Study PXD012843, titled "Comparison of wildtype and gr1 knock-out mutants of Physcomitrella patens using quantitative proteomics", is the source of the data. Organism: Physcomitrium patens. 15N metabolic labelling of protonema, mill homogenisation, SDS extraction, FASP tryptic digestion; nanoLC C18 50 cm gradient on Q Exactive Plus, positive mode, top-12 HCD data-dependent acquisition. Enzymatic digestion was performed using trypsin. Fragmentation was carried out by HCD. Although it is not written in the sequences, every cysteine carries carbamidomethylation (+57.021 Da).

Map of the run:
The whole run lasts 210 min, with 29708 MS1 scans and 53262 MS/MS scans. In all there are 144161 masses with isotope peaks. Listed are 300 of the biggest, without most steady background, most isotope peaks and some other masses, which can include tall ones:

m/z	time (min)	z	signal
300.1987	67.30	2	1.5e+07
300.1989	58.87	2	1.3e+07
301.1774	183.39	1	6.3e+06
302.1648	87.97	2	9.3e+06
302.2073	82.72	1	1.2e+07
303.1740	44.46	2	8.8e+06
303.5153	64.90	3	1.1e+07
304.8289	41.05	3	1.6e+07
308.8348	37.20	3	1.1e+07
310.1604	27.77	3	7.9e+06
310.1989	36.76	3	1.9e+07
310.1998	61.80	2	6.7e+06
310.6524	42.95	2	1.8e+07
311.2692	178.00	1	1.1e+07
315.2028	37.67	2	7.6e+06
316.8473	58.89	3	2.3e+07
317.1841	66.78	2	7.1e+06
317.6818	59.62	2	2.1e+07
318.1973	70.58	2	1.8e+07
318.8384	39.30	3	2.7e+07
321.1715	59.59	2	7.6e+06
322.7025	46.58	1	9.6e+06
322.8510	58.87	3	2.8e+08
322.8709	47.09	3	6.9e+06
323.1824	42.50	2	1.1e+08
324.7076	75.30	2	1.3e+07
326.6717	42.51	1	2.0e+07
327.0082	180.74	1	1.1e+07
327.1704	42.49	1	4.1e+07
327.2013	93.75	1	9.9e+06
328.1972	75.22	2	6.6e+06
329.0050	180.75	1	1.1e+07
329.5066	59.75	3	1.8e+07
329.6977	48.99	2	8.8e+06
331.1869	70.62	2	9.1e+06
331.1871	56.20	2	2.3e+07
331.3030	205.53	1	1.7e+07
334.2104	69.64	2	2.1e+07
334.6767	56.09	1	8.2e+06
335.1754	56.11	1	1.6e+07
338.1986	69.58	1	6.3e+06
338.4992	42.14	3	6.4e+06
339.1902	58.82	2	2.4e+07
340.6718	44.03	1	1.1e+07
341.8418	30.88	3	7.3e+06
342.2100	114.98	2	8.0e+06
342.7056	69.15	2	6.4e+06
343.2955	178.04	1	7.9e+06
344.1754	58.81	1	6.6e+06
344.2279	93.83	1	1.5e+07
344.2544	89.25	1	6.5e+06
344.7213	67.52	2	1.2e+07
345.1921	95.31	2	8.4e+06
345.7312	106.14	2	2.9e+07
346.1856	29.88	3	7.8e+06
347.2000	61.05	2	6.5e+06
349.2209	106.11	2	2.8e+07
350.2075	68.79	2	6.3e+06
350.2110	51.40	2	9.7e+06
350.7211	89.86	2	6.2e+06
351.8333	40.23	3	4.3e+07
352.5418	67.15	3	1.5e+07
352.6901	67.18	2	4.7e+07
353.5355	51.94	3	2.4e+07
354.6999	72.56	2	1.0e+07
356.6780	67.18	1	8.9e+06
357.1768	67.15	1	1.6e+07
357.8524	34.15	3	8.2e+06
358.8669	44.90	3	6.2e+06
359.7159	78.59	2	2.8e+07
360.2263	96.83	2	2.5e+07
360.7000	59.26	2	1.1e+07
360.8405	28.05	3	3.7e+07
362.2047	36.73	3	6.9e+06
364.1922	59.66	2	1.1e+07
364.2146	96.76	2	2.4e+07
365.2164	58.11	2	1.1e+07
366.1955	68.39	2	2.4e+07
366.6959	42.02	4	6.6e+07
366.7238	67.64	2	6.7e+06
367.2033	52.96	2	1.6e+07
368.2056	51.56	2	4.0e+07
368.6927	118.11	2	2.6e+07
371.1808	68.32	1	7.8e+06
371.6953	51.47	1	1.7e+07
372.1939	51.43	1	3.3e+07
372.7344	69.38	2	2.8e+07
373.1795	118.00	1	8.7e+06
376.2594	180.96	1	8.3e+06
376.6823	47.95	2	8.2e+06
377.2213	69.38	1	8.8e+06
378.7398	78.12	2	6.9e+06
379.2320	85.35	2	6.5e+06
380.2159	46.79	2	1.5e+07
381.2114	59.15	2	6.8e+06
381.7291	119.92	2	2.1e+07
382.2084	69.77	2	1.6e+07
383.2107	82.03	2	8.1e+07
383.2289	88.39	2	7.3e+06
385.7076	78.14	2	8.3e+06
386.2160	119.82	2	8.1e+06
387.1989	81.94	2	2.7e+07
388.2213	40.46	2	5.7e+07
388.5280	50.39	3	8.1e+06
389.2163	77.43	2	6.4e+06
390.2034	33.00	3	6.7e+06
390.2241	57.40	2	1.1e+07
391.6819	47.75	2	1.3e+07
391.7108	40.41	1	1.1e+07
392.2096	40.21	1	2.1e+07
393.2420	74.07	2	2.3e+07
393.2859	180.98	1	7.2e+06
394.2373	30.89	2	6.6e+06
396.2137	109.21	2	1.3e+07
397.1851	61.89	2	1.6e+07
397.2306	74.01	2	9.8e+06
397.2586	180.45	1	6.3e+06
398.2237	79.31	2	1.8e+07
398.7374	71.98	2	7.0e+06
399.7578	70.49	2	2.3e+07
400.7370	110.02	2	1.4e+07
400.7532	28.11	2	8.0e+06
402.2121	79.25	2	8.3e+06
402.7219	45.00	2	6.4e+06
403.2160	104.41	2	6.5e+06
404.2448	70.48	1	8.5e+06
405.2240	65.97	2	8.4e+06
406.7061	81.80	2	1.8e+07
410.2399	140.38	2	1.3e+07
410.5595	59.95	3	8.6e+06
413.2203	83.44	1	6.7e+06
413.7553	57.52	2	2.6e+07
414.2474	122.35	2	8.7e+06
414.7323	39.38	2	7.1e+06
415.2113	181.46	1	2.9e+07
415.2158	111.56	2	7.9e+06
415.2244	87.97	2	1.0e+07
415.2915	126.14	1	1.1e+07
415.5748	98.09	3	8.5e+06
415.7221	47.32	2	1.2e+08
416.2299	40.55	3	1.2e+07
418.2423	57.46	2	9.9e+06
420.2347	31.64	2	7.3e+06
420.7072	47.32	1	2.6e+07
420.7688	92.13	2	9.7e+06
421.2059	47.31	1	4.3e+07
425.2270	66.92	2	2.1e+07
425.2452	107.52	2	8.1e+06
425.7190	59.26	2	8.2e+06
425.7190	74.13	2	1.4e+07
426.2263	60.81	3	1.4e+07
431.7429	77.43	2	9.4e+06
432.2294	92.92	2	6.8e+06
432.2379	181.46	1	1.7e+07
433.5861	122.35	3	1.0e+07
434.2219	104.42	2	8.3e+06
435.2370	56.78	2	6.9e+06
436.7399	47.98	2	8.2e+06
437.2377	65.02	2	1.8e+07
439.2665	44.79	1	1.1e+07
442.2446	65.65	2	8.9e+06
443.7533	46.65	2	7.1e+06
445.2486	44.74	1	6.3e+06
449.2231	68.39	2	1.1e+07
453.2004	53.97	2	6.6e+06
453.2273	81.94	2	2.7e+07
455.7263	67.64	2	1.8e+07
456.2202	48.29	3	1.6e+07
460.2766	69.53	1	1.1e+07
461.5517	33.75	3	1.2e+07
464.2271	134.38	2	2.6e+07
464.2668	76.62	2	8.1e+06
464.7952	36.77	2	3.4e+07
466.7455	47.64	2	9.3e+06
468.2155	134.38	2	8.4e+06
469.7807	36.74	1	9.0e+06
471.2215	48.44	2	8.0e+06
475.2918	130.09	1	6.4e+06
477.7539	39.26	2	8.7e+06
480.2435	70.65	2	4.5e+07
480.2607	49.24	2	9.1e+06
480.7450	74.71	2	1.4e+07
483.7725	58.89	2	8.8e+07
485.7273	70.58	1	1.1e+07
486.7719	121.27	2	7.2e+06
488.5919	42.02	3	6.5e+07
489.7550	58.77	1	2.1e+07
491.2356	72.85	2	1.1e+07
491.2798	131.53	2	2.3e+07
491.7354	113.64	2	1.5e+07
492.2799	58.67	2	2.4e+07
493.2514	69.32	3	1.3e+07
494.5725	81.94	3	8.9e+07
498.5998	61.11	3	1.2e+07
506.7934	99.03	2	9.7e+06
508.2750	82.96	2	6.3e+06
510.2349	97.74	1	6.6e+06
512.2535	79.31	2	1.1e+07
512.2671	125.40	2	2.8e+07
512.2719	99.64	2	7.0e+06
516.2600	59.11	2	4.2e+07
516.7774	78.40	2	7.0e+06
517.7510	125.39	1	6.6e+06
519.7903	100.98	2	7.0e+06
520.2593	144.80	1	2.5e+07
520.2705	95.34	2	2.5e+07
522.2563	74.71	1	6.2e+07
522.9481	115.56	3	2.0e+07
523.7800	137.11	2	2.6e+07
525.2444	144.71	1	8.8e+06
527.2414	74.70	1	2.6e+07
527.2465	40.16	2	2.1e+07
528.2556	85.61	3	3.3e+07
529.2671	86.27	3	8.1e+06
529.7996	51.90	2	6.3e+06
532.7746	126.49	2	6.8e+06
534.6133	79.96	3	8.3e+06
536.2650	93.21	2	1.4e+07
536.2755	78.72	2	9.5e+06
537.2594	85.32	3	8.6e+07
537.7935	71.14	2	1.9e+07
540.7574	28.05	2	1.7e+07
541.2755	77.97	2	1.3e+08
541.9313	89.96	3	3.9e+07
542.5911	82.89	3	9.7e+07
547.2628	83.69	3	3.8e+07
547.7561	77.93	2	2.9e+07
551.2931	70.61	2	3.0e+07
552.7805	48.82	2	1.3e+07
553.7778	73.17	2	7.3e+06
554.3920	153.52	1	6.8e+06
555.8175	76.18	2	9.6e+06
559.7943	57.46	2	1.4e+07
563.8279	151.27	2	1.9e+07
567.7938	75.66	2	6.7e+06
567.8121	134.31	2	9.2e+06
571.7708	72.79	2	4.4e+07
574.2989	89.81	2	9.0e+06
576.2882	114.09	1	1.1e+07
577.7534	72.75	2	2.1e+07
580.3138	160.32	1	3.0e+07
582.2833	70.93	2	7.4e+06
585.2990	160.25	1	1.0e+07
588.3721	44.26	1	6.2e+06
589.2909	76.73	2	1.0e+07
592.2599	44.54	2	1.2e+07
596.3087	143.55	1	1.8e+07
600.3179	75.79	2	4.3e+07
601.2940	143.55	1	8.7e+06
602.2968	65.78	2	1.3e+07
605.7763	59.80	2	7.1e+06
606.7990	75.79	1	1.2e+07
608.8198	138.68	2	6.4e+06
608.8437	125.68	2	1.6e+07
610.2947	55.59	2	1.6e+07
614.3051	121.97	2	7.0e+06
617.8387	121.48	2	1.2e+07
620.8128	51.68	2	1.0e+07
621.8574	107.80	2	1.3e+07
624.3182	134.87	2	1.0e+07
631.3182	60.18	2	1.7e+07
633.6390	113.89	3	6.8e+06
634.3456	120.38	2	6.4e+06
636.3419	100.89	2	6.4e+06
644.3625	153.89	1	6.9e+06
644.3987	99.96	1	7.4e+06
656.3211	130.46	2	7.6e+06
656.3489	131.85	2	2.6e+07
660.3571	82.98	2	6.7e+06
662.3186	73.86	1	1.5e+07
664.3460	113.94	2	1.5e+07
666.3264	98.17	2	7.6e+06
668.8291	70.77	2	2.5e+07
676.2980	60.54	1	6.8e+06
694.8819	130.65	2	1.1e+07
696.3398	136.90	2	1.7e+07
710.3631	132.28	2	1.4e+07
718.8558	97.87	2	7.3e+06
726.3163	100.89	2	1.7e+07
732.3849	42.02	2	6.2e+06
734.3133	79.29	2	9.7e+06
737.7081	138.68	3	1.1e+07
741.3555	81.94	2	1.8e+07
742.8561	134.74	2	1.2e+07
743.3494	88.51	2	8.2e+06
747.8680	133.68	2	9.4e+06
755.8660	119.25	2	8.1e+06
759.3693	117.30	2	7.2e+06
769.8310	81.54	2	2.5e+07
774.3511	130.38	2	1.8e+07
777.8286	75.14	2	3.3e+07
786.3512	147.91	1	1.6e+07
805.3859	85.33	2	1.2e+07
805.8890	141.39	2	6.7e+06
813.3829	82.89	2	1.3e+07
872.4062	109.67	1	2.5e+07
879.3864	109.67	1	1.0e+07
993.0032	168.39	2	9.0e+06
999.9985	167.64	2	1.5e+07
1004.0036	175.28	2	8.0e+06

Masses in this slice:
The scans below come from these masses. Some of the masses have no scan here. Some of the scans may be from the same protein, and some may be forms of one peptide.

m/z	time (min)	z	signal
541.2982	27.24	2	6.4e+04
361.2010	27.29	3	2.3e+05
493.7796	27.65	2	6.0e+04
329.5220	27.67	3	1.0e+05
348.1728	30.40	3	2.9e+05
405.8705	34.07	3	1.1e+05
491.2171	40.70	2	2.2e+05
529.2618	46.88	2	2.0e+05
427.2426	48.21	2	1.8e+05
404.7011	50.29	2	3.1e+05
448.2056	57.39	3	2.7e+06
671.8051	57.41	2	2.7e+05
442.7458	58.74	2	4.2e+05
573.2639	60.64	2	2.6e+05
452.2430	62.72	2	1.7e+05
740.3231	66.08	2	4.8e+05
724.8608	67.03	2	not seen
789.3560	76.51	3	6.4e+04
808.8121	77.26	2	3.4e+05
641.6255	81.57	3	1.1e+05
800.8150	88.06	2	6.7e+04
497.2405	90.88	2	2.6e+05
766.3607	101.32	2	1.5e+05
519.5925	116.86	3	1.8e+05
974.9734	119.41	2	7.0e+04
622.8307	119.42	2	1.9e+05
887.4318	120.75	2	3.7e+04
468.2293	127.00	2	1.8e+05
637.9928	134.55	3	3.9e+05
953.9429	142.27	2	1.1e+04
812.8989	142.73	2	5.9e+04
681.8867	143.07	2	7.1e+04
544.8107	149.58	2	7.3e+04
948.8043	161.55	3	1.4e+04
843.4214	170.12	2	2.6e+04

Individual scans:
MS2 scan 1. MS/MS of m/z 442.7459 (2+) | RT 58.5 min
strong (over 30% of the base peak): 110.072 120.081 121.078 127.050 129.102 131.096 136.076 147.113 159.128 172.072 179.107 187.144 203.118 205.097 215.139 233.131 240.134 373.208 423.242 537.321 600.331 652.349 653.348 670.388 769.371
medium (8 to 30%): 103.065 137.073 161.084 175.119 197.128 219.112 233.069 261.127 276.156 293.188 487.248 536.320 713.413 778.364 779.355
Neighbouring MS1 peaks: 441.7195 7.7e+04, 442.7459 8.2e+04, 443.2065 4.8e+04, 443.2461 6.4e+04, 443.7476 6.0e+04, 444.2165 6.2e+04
Ions assigned: y1-H2O = 129.102, y1 = 147.113, b2 = 172.072, y2 = 276.156, y3 = 373.208, y4 = 487.248, y5 = 600.331, y6 = 713.413
Likeliest peptide: GNILNPEK, probability 0.99

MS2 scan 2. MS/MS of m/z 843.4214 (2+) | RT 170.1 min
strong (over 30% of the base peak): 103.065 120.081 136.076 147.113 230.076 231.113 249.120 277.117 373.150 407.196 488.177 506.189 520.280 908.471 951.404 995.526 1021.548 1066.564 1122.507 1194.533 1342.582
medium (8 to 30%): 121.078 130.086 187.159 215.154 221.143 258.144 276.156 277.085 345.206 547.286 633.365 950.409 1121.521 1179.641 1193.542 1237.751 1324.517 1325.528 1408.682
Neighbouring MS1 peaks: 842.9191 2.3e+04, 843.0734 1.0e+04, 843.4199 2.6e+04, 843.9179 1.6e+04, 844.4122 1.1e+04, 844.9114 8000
Ions assigned: immonium F = 120.081, y1-NH3 = 130.086, y1 = 147.113, ND internal = 230.076, a2 = 249.120, y2-H2O = 258.144, y2 = 276.156, b2 = 277.117, b3-H2O = 373.150, y3 = 407.196, b4-H2O = 488.177, b4 = 506.189, y4 = 520.280, y5 = 633.365, y8 = 995.526, y9 = 1066.564, y10 = 1179.641
Likeliest peptide: EFNDIASQFIIMEK selected as M+1, probability 0.99

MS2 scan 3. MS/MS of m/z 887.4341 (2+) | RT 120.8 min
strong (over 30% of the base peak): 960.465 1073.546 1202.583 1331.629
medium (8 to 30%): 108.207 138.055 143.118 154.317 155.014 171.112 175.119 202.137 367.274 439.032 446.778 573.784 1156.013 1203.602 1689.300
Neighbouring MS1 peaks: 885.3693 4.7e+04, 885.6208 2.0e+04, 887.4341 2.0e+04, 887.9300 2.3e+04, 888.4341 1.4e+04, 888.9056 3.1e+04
Ions assigned: a2 = 143.118, b2 = 171.112, y1 = 175.119, y8 = 960.465, y9 = 1073.546, y10 = 1202.583, y11 = 1331.629
Likeliest peptide: VAGSQEEIEADEELVR, probability 0.90

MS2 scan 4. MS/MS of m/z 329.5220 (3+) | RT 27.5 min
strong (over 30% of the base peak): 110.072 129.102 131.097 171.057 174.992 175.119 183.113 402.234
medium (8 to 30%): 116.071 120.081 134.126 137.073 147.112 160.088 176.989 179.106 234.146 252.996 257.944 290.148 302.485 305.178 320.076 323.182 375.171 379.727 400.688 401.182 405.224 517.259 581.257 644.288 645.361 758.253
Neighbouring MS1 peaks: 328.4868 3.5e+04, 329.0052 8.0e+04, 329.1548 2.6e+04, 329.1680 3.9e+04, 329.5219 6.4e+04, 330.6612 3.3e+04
Ions assigned: y1-H2O = 129.102, y1 = 147.112, y2 = 234.146, y3 = 305.178, y6++ = 323.182, y7++ = 379.727, y4 = 402.234, y6 = 645.361
Likeliest peptide: EVIDKPASK, probability 0.99

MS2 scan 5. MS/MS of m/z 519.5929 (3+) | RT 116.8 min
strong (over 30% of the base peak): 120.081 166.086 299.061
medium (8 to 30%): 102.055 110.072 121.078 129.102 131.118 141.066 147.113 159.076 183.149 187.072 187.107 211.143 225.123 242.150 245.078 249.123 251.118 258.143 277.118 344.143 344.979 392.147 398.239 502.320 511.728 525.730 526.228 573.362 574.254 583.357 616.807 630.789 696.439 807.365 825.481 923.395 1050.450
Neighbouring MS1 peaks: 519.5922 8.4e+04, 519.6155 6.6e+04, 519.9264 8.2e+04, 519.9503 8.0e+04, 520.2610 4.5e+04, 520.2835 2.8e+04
Ions assigned: immonium E = 102.055, immonium H = 110.072, y1-H2O = 129.102, y1 = 147.113, a2 = 159.076, b2 = 187.072, y2-H2O = 258.143, y4 = 502.320, y5 = 573.362
Likeliest peptide: ADMTHEEAVALLEK, probability 0.85; alternatively another sequence or form, probability 0.15
Looks chimeric with: LQFEDVELGKPGPK/3 at m/z 519.62, with b2 = 242.150, y4 = 398.239, y6 = 583.357, y7 = 696.439, y8 = 825.481

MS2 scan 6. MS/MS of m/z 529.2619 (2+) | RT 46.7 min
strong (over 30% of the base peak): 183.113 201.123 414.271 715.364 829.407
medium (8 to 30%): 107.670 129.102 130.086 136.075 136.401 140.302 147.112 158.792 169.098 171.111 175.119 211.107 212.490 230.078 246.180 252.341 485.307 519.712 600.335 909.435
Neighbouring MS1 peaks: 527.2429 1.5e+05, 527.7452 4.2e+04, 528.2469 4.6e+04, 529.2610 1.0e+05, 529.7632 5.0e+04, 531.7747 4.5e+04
Ions assigned: y1-H2O = 129.102, y1-NH3 = 130.086, y1 = 147.112, AP internal = 169.098, AV internal = 171.111, a2 = 201.123, b2-H2O = 211.107, ND internal = 230.078, y2 = 246.180, y4 = 414.271, y5 = 485.307, y6 = 600.335, y7 = 715.364, y8 = 829.407
Likeliest peptide: EVNDDAPAVK, probability 0.99

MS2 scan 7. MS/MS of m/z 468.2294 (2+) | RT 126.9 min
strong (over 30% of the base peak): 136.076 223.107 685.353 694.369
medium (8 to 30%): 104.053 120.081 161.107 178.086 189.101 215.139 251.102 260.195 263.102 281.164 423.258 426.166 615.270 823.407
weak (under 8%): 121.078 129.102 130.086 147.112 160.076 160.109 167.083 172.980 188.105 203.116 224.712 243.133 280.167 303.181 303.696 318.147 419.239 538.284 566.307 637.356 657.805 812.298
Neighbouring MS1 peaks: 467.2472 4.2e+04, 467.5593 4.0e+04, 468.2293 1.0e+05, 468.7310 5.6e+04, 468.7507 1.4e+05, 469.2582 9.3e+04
Ions assigned: immonium F = 120.081, y1-H2O = 129.102, y1-NH3 = 130.086, immonium Y = 136.076, y1 = 147.112, a2 = 223.107, b2 = 251.102, y2 = 260.195, FD internal = 263.102, y3 = 423.258, YFD internal = 426.166, y4 = 538.284, y5 = 685.353
Likeliest peptide: SYFDYIK, probability 0.99

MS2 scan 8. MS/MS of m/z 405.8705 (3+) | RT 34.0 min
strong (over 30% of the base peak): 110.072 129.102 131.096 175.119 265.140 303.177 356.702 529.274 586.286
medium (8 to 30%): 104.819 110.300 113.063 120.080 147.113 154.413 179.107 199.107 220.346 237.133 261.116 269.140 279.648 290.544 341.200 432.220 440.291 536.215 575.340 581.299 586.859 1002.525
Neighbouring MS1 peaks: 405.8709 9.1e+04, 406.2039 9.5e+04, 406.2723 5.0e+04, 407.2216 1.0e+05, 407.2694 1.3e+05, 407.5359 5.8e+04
Ions assigned: y1 = 175.119, y4++ = 265.140, y2 = 303.177, y3 = 432.220, y4 = 529.274, b6 = 586.286
Likeliest peptide: GKDDGLTPEQR, probability 0.98

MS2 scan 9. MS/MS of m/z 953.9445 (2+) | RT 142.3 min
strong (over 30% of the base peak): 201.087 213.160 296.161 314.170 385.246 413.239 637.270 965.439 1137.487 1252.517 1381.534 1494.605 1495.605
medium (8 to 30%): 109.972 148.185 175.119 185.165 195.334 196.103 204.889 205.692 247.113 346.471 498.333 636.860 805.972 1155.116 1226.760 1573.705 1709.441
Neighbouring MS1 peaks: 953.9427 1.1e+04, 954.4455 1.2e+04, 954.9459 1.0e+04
Ions assigned: y1 = 175.119, IV-CO internal = 185.165, b2 = 201.087, IV internal = 213.160, b3-H2O = 296.161, b3 = 314.170, a4 = 385.246, b4 = 413.239, y5 = 637.270, y9 = 965.439, y11 = 1137.487, y12 = 1252.517, y13 = 1381.534
Likeliest peptide: EAIVLEDGDSGALSEMDR, probability 0.99

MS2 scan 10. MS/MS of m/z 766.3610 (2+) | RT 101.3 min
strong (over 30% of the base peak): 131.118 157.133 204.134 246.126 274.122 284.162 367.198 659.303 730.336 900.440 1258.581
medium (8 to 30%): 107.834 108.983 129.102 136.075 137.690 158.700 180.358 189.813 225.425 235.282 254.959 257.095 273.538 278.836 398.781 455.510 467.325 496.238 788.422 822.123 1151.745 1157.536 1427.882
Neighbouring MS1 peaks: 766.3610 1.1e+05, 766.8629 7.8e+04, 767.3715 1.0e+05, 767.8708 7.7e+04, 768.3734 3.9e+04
Ions assigned: y1-H2O = 129.102, immonium Y = 136.075, y2 = 204.134, a2 = 246.126, b2 = 274.122, y3 = 367.198, y4 = 496.238, y5 = 659.303, y6 = 730.336, y8 = 900.440, y10 = 1157.536, y11 = 1258.581
Likeliest peptide: LCTEQGIAYEYGK, probability 0.99

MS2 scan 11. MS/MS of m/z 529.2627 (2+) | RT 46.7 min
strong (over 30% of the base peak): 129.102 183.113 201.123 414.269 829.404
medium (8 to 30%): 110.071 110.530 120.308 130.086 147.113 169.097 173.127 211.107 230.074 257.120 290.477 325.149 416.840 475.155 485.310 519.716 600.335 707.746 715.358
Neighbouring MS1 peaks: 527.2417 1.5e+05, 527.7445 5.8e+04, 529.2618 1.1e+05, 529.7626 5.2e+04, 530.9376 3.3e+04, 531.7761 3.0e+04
The same precursor as scan 6 and at about the same time. Recurring here: that scan's y1, y4, y5, y6, y7 and y8.
Ions assigned: y1-H2O = 129.102, y1-NH3 = 130.086, y1 = 147.113, AP internal = 169.097, a2 = 201.123, b2-H2O = 211.107, b3-H2O = 325.149, y4 = 414.269, y5 = 485.310, y6 = 600.335, y7 = 715.358, y8 = 829.404
Likeliest peptide: EVNDDAPAVK, probability 0.99

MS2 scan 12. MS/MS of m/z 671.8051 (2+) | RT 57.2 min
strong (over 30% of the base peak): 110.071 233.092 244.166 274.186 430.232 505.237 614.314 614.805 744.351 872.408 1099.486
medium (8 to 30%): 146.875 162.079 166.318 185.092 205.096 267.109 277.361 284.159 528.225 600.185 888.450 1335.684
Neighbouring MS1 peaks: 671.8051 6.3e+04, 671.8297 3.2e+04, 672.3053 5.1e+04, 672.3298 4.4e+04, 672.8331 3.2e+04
Ions assigned: immonium H = 110.071, b2 = 205.096, y2 = 274.186, y9++ = 505.237, y6 = 744.351, y8 = 872.408
Likeliest peptide: GFEHGAPEDEVR, probability 0.99

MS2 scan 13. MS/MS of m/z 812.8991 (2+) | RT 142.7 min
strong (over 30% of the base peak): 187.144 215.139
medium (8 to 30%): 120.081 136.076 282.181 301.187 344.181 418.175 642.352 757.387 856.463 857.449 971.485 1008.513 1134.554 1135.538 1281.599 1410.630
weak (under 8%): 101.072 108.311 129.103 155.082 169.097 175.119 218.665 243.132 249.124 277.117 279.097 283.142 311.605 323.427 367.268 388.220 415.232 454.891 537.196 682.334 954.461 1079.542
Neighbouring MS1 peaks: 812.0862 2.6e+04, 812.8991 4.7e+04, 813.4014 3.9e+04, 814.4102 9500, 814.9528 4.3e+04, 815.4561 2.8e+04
Ions assigned: immonium F = 120.081, y1-H2O = 129.103, immonium Y = 136.076, GP internal = 155.082, a2 = 187.144, b2 = 215.139, IE internal = 243.132, EF-CO internal = 249.124, EF internal = 277.117, YD internal = 279.097, y3 = 301.187, b3 = 344.181, y4 = 415.232, y6 = 642.352, y7 = 757.387, y8 = 856.463, y9-NH3 = 954.461, y9 = 971.485, y10 = 1134.554, y11 = 1281.599, y12 = 1410.630
Likeliest peptide: TIEFYDVDNLNGPK, probability 0.99

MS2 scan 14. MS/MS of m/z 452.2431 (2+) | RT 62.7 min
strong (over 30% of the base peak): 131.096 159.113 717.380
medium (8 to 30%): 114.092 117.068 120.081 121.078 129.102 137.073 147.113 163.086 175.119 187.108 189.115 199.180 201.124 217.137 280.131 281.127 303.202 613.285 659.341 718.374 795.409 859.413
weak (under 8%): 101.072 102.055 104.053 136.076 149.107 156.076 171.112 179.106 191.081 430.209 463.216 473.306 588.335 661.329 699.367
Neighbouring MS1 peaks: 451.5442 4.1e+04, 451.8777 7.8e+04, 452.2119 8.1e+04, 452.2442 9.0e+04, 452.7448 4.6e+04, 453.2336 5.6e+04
Ions assigned: immonium E = 102.055, y1-H2O = 129.102, y1 = 147.113, a2 = 159.113, b2 = 187.108, y3 = 303.202, y5 = 473.306, y6 = 588.335, y7-H2O = 699.367, y7 = 717.380
Likeliest peptide: SVEDAVGVK, probability 0.90

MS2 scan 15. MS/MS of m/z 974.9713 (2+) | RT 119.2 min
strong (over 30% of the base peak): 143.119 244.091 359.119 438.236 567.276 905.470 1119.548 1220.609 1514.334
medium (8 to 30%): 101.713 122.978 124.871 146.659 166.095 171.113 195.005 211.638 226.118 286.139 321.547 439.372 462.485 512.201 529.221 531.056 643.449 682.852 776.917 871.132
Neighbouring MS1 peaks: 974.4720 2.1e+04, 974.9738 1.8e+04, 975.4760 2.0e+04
Ions assigned: a2 = 143.119, b2 = 171.113, PQ internal = 226.118, DQ internal = 244.091, b3 = 286.139, DQD internal = 359.119, y3 = 438.236, b5-NH3 = 512.201, b5 = 529.221, y4 = 567.276, y7 = 905.470, y9 = 1119.548, y10 = 1220.609
Likeliest peptide: GLDQDAQTVDPQIEYQK selected as M+1, probability 0.99

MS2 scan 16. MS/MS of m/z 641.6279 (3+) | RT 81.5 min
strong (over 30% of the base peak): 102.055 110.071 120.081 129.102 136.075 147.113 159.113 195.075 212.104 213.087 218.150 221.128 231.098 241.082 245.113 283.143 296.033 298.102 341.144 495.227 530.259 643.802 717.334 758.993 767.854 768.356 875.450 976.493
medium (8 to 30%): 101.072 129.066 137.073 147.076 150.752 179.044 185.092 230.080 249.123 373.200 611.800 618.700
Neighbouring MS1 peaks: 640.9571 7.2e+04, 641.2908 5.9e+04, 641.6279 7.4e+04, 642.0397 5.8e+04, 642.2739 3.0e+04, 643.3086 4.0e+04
Ions assigned: no ion series assigned
Likeliest peptide: no peptide assigned

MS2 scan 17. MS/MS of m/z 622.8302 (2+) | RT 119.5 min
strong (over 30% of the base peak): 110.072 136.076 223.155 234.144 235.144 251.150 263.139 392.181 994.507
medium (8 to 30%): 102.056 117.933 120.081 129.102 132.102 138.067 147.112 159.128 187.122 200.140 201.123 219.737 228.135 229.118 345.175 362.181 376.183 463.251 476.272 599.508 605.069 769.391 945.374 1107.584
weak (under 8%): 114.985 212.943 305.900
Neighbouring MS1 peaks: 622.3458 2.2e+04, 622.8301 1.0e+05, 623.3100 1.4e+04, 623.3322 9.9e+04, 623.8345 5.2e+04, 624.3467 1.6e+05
Ions assigned: immonium E = 102.056, immonium H = 110.072, immonium F = 120.081, y1-H2O = 129.102, y1 = 147.112, a2 = 223.155, y2 = 234.144, b2 = 251.150, y3-H2O = 345.175, b3-H2O = 362.181, y4 = 476.272, b6 = 769.391, y8 = 994.507, y9 = 1107.584
Likeliest peptide: HIEIFELESK, probability 0.99

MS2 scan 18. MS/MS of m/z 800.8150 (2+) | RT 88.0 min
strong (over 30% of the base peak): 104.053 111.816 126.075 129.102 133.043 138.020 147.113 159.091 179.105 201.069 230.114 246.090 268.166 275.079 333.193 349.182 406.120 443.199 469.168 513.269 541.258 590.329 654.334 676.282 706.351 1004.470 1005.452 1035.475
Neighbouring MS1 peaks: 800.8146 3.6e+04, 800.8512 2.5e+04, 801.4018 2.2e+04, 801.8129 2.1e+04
Ions assigned: immonium M = 104.053, y1-H2O = 129.102, immonium C(cam) = 133.043, y1 = 147.113, immonium W = 159.091, b2 = 246.090, y2 = 333.193, b3 = 406.120, y5 = 590.329, y9 = 1035.475
Likeliest peptide: MNCCSQDDSGIWK, probability 0.99

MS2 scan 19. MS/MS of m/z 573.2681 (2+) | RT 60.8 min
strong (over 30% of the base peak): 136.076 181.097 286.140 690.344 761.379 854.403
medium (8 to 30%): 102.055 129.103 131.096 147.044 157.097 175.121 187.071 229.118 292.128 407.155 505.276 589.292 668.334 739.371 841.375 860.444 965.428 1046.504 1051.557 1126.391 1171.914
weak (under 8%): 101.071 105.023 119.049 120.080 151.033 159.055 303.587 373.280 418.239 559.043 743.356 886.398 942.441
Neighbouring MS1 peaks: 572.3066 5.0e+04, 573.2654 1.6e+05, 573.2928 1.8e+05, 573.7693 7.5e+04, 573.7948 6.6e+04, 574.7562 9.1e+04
Ions assigned: immonium Q = 101.071, immonium Y = 136.076, y1 = 175.121, b2 = 292.128, b3 = 407.155, y4 = 418.239, y5 = 505.276, y6 = 668.334, y7 = 739.371, y8 = 854.403, y9-NH3 = 965.428
Likeliest peptide: YQDAYSSVGR, probability 0.99
Looks chimeric with: VGEVATGEVER/2 at m/z 573.29, with b2 = 157.097, b3 = 286.140, y5 = 589.292, y6 = 690.344, b8 = 743.356, y7 = 761.379, y8 = 860.444, y10 = 1046.504

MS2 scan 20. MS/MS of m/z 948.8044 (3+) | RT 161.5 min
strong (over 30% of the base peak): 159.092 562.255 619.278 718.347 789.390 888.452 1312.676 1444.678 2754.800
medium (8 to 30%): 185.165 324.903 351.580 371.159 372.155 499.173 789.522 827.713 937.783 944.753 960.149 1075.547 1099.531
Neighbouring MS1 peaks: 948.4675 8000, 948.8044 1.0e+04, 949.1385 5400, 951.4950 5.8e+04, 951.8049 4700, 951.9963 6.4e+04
Ions assigned: immonium W = 159.092, PSGE internal = 371.159, y5 = 562.255, y6 = 619.278, y7 = 718.347, y8 = 789.390, y9 = 888.452, b13 = 1312.676, y14 = 1444.678
Likeliest peptide: LTPPGITDYSPAVSPSGEWVAVGSNEGR selected as M+1, probability 0.90

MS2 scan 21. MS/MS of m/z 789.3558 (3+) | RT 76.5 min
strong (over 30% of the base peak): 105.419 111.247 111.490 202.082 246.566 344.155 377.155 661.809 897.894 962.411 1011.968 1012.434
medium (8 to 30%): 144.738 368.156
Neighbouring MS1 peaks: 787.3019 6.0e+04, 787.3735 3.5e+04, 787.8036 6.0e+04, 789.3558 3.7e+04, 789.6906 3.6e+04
Ions assigned: b3 = 202.082, b5 = 344.155, y17++ = 897.894, y18++ = 962.411, y19++ = 1011.968
Likeliest peptide: SGGAAVESAADEEGEDKDSEITAK, probability 0.60; alternatively another sequence or form, probability 0.40

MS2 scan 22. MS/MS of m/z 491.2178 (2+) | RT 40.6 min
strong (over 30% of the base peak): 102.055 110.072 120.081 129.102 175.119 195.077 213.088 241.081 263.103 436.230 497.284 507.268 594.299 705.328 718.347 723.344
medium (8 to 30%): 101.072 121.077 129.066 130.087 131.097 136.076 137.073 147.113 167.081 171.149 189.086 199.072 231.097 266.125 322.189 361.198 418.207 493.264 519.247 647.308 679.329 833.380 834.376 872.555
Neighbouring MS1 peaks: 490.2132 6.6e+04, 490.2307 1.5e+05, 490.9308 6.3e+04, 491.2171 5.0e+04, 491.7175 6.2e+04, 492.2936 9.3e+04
Ions assigned: a1 = 102.055, immonium F = 120.081, y1 = 175.119, a2 = 231.097, b2-H2O = 241.081, y2 = 322.189, y3 = 436.230, y4 = 507.268, y5 = 594.299, y6-H2O = 705.328, y6 = 723.344, y7-H2O = 834.376
Likeliest peptide: EEESANFR, probability 0.99

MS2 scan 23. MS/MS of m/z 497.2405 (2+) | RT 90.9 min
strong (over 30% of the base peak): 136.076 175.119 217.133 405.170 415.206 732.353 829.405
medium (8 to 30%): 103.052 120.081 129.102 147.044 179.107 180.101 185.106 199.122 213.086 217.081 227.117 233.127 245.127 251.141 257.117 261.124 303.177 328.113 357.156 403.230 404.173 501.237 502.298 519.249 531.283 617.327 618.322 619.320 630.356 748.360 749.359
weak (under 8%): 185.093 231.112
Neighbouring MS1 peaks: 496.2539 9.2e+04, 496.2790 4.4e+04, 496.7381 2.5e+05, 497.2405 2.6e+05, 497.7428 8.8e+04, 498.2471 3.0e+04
Ions assigned: immonium Y = 136.076, y1 = 175.119, PD-CO internal = 185.093, PD internal = 213.086, a2 = 233.127, b2 = 261.124, PDD internal = 328.113, y3 = 403.230, y7++ = 415.206, y4 = 502.298, y5 = 617.327, y6 = 732.353, y7 = 829.405
Likeliest peptide: YPDDVLDR selected as M+1, probability 0.99

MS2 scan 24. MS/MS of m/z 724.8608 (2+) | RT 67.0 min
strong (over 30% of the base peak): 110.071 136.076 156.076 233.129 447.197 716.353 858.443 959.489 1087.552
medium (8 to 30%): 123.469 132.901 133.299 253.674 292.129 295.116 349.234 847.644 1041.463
Ions assigned: immonium Y = 136.076, YQ internal = 292.129, prec-NH3++ = 716.353, y9 = 858.443, y10 = 959.489, y11 = 1087.552
Likeliest peptide: TPYQTGPTSGGINR, probability 0.60; alternatively another sequence or form, probability 0.40

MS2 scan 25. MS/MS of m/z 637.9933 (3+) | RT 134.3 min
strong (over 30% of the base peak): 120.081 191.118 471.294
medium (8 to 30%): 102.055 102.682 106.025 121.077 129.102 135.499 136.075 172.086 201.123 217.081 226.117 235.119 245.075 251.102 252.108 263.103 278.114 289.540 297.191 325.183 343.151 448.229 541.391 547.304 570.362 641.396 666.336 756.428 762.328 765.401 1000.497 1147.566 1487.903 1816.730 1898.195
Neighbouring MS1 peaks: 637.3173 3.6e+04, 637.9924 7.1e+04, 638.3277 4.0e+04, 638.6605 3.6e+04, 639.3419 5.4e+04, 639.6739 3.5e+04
Ions assigned: immonium E = 102.055, immonium F = 120.081, y1-H2O = 129.102, a2 = 191.118, DE-CO internal = 217.081, PAG internal = 226.117, PH internal = 235.119, DE internal = 245.075, HN internal = 252.108, FD internal = 263.103, b8-NH3++ = 448.229, y5 = 471.294, PHNVV internal = 547.304, y6 = 570.362, y7 = 641.396, b6 = 666.336, y8 = 756.428, b7 = 765.401, y10 = 1000.497, y11 = 1147.566
Likeliest peptide: AFPHNVVFDEDAVPAGVK, probability 0.90

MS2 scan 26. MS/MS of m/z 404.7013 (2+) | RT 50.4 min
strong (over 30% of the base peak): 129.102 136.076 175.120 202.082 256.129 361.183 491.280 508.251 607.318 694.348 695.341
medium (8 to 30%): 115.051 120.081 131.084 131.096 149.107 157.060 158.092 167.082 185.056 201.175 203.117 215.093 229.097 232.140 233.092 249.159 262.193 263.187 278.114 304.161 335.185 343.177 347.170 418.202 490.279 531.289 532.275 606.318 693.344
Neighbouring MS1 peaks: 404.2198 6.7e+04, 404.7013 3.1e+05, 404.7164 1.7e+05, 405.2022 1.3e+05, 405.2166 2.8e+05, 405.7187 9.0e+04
Ions assigned: immonium F = 120.081, y1-NH3 = 158.092, y1 = 175.120, b2-NH3 = 185.056, b2 = 202.082, y2 = 304.161, y3 = 361.183, y4 = 508.251, y5 = 607.318
Likeliest peptide: SNVFGER, probability 0.99

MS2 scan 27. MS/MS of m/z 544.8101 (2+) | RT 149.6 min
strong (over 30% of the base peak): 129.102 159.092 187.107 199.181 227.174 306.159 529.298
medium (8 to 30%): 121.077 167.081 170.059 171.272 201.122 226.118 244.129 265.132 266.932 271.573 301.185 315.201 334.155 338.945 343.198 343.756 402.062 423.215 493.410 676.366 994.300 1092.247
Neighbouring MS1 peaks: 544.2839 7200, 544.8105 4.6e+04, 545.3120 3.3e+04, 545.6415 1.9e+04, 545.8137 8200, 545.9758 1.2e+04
Ions assigned: immonium W = 159.092, y2 = 187.107, a2 = 199.181, b2 = 227.174, DK internal = 244.129, WF-CO internal = 306.159, y3 = 315.201, WF internal = 334.155, VDK internal = 343.198, y7-NH3++ = 423.215, y5 = 529.298, y6 = 676.366
Likeliest peptide: LIWFVDKPA, probability 0.99

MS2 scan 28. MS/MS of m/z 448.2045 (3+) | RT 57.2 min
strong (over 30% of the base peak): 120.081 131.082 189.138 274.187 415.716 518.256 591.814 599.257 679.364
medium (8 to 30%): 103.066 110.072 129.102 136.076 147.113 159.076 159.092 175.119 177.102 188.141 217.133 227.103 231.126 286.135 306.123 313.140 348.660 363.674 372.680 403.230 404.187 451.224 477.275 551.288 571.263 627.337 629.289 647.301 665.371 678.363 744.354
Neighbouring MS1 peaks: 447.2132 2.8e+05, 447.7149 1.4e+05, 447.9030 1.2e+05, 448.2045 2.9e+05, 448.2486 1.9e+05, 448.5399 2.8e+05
Ions assigned: immonium H = 110.072, immonium F = 120.081, y1 = 175.119, a2 = 177.102, y2 = 274.187, b7++ = 348.660, y6-H2O++ = 363.674, y6++ = 372.680, y3 = 403.230, y4 = 518.256, a6 = 571.263, b6 = 599.257, y5-H2O = 629.289, y5 = 647.301, y6 = 744.354
Likeliest peptide: GFEHGAPEDEVR, probability 0.99

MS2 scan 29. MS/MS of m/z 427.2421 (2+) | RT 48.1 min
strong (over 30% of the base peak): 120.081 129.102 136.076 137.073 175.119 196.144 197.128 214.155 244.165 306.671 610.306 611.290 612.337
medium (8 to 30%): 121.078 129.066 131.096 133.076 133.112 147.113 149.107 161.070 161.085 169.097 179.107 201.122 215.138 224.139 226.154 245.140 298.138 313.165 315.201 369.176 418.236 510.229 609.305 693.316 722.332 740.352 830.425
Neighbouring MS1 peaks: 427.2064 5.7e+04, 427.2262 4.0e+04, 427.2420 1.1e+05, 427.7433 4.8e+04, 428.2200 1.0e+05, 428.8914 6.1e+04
Ions assigned: y1-H2O = 129.102, y1 = 147.113, a2 = 214.155, b2-H2O = 224.139, y2-H2O = 226.154, y2 = 244.165, PAE internal = 298.138, y6++ = 306.671, y3 = 315.201, PAEA internal = 369.176, prec-H2O++ = 418.236, y6 = 612.337
Likeliest peptide: QLPAEAPK, probability 0.75; alternatively another sequence or form, probability 0.25

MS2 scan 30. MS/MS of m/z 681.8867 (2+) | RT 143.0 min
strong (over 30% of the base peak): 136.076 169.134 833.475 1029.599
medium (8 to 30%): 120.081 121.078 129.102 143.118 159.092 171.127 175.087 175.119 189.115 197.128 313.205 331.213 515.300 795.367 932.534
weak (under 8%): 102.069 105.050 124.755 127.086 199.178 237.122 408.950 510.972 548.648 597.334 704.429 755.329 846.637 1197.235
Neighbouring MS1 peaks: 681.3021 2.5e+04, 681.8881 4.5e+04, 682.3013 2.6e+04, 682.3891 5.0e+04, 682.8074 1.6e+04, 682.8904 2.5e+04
Ions assigned: immonium Y = 136.076, a2 = 143.118, PV-CO internal = 169.134, y1 = 175.119, PV internal = 197.128, y9++ = 515.300, y6 = 704.429, y7 = 833.475, y8 = 932.534, y9 = 1029.599
Likeliest peptide: GLYPVETITTIR, probability 0.90

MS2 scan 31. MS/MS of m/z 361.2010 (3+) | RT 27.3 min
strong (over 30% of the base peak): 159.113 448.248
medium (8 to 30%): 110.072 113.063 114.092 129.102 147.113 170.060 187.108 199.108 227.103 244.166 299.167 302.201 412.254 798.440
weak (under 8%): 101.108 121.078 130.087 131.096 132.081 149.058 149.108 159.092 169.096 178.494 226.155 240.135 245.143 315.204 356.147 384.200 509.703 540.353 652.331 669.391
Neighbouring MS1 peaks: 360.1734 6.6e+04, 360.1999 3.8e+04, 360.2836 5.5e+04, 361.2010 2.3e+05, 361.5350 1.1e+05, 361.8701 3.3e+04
Ions assigned: immonium K = 101.108, y1-H2O = 129.102, y1-NH3 = 130.087, y1 = 147.113, a2 = 159.113, b2-H2O = 169.096, b2 = 187.108, PE-CO internal = 199.108, y2-H2O = 226.155, PE internal = 227.103, y2 = 244.166, y8+++ = 299.167, y3 = 315.204, PEE internal = 356.147, b7++ = 384.200, y4 = 412.254, y8++ = 448.248, y5 = 540.353, b6-H2O = 652.331, y6 = 669.391, y7 = 798.440
Likeliest peptide: SVPEEKPAPK, probability 0.99

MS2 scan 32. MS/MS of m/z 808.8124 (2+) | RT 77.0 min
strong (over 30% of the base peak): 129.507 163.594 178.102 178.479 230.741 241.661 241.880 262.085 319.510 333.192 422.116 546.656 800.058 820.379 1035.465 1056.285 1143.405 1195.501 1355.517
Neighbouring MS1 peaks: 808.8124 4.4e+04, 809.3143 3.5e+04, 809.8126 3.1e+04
Against scan 18, the neutral mass is about 15.99 Da heavier. The peaks in common include that scan's y2 and y9. Shifted by that mass: that scan's b2 to 262.085, b3 to 422.116.
Ions assigned: b2 = 262.085, y2 = 333.192, b3 = 422.116, y7 = 820.379, y9 = 1035.465, y10 = 1195.501, y11 = 1355.517
Likeliest peptide: M(+15.99)NCCSQDDSGIWK, probability 0.90

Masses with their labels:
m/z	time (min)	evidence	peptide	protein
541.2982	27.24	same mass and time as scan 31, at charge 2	SVPEEKPAPK	Selenoprotein H (A0A2K1KHF0)
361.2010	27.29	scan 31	SVPEEKPAPK	Selenoprotein H (A0A2K1KHF0)
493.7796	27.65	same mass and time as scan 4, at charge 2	EVIDKPASK	Selenoprotein H (A0A2K1KHF0)
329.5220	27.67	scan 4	EVIDKPASK	Selenoprotein H (A0A2K1KHF0)
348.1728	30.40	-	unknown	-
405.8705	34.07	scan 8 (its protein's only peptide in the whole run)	GKDDGLTPEQR	Small EDRK-rich factor-like N-terminal domain-containing protein (A0A2K1JPE9) (rests on one peptide)
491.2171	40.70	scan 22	EEESANFR	RmlD-like substrate binding domain-containing protein (A9TSL2)
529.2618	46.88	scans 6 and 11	EVNDDAPAVK	Selenoprotein H (A0A2K1KHF0)
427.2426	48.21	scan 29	QLPAEAPK (uncertain)	Clustered mitochondria protein homolog (A0A2K1J799), if the peptide is right
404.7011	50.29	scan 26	SNVFGER	Dipeptidylpeptidase IV N-terminal domain-containing protein (A0A2K1L6G0)
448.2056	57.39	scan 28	GFEHGAPEDEVR	Superoxide dismutase [Cu-Zn] (A0A2K1IVN7)
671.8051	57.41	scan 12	GFEHGAPEDEVR	Superoxide dismutase [Cu-Zn] (A0A2K1IVN7)
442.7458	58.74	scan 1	GNILNPEK	Clustered mitochondria protein homolog (A0A2K1J799)
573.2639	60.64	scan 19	YQDAYSSVGR	Eukaryotic translation initiation factor 3 subunit C (A0A2K1ICI9)
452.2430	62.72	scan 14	SVEDAVGVK	Selenoprotein H (A0A2K1KHF0)
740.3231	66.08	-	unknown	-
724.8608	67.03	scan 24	TPYQTGPTSGGINR (uncertain)	Eukaryotic translation initiation factor 3 subunit C (A0A2K1ICI9), if the peptide is right
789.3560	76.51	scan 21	SGGAAVESAADEEGEDKDSEITAK (uncertain)	Eukaryotic translation initiation factor 3 subunit C (A0A2K1ICI9), if the peptide is right
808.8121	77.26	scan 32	M(+15.99)NCCSQDDSGIWK	FTR1
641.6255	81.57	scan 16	unknown	-
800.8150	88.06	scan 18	MNCCSQDDSGIWK	FTR1
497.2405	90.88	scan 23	YPDDVLDR selected as M+1	non-specific serine/threonine protein kinase (A0A2K1KP37)
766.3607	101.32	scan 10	LCTEQGIAYEYGK	RmlD-like substrate binding domain-containing protein (A9TSL2)
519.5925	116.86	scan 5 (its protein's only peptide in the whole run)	ADMTHEEAVALLEK	Proteasome subunit beta (A9RDU9) (rests on one peptide)
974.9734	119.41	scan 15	GLDQDAQTVDPQIEYQK selected as M+1	Dipeptidylpeptidase IV N-terminal domain-containing protein (A0A2K1L6G0)
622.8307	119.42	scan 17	HIEIFELESK	Dipeptidylpeptidase IV N-terminal domain-containing protein (A0A2K1L6G0)
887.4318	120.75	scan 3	VAGSQEEIEADEELVR	Clustered mitochondria protein homolog (A0A2K1J799)
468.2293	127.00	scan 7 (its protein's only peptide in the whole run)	SYFDYIK	Uncharacterized protein (A0A2K1IUW3) (rests on one peptide)
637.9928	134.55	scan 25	AFPHNVVFDEDAVPAGVK	Plastocyanin (A9RDX6)
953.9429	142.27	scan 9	EAIVLEDGDSGALSEMDR	non-specific serine/threonine protein kinase (A0A2K1KP37)
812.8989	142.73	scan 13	TIEFYDVDNLNGPK	CpSecY (A9RLI7)
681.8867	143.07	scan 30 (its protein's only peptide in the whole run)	GLYPVETITTIR	Pyruvate kinase (A9RJ92) (rests on one peptide)
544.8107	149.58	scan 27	LIWFVDKPA	6-phosphogluconolactonase (A0A2K1L4M1)
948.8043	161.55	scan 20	LTPPGITDYSPAVSPSGEWVAVGSNEGR selected as M+1	Dipeptidylpeptidase IV N-terminal domain-containing protein (A0A2K1L6G0)
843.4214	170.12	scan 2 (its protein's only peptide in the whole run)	EFNDIASQFIIMEK selected as M+1	Uncharacterized protein (A0A2K1IUW3) (rests on one peptide)

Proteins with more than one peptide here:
- Scans 1 and 3: 2 peptides of Clustered mitochondria protein homolog (LOC112293433, A0A2K1J799). These scans cover residues 349-356 and 770-785 of its 1440 residues. Scan 29 may belong here too.
- Scans 2 and 7: 2 peptides of Uncharacterized protein (LOC112273499, A0A2K1IUW3). These scans cover residues 82-88 and 189-202 of its 399 residues.
- Scans 4, 6, 11, 14 and 31: 4 peptides of Selenoprotein H (LOC112283891, A0A2K1KHF0). These scans cover residues 14-23, 63-71, 92-101 and 356-364 of its 450 residues.
- Scans 9 and 23: 2 peptides of non-specific serine/threonine protein kinase (LOC112281331, A0A2K1KP37). These scans cover residues 265-272 and 958-975 of its 1010 residues.
- Scans 10 and 22: 2 peptides of RmlD-like substrate binding domain-containing protein (LOC112283743, A9TSL2). These scans cover residues 31-43 and 133-140 of its 300 residues.
- Scans 15, 17, 20 and 26: 4 peptides of Dipeptidylpeptidase IV N-terminal domain-containing protein (LOC112286315, A0A2K1L6G0). These scans cover residues 236-263, 365-374, 408-424 and 477-483 of its 760 residues.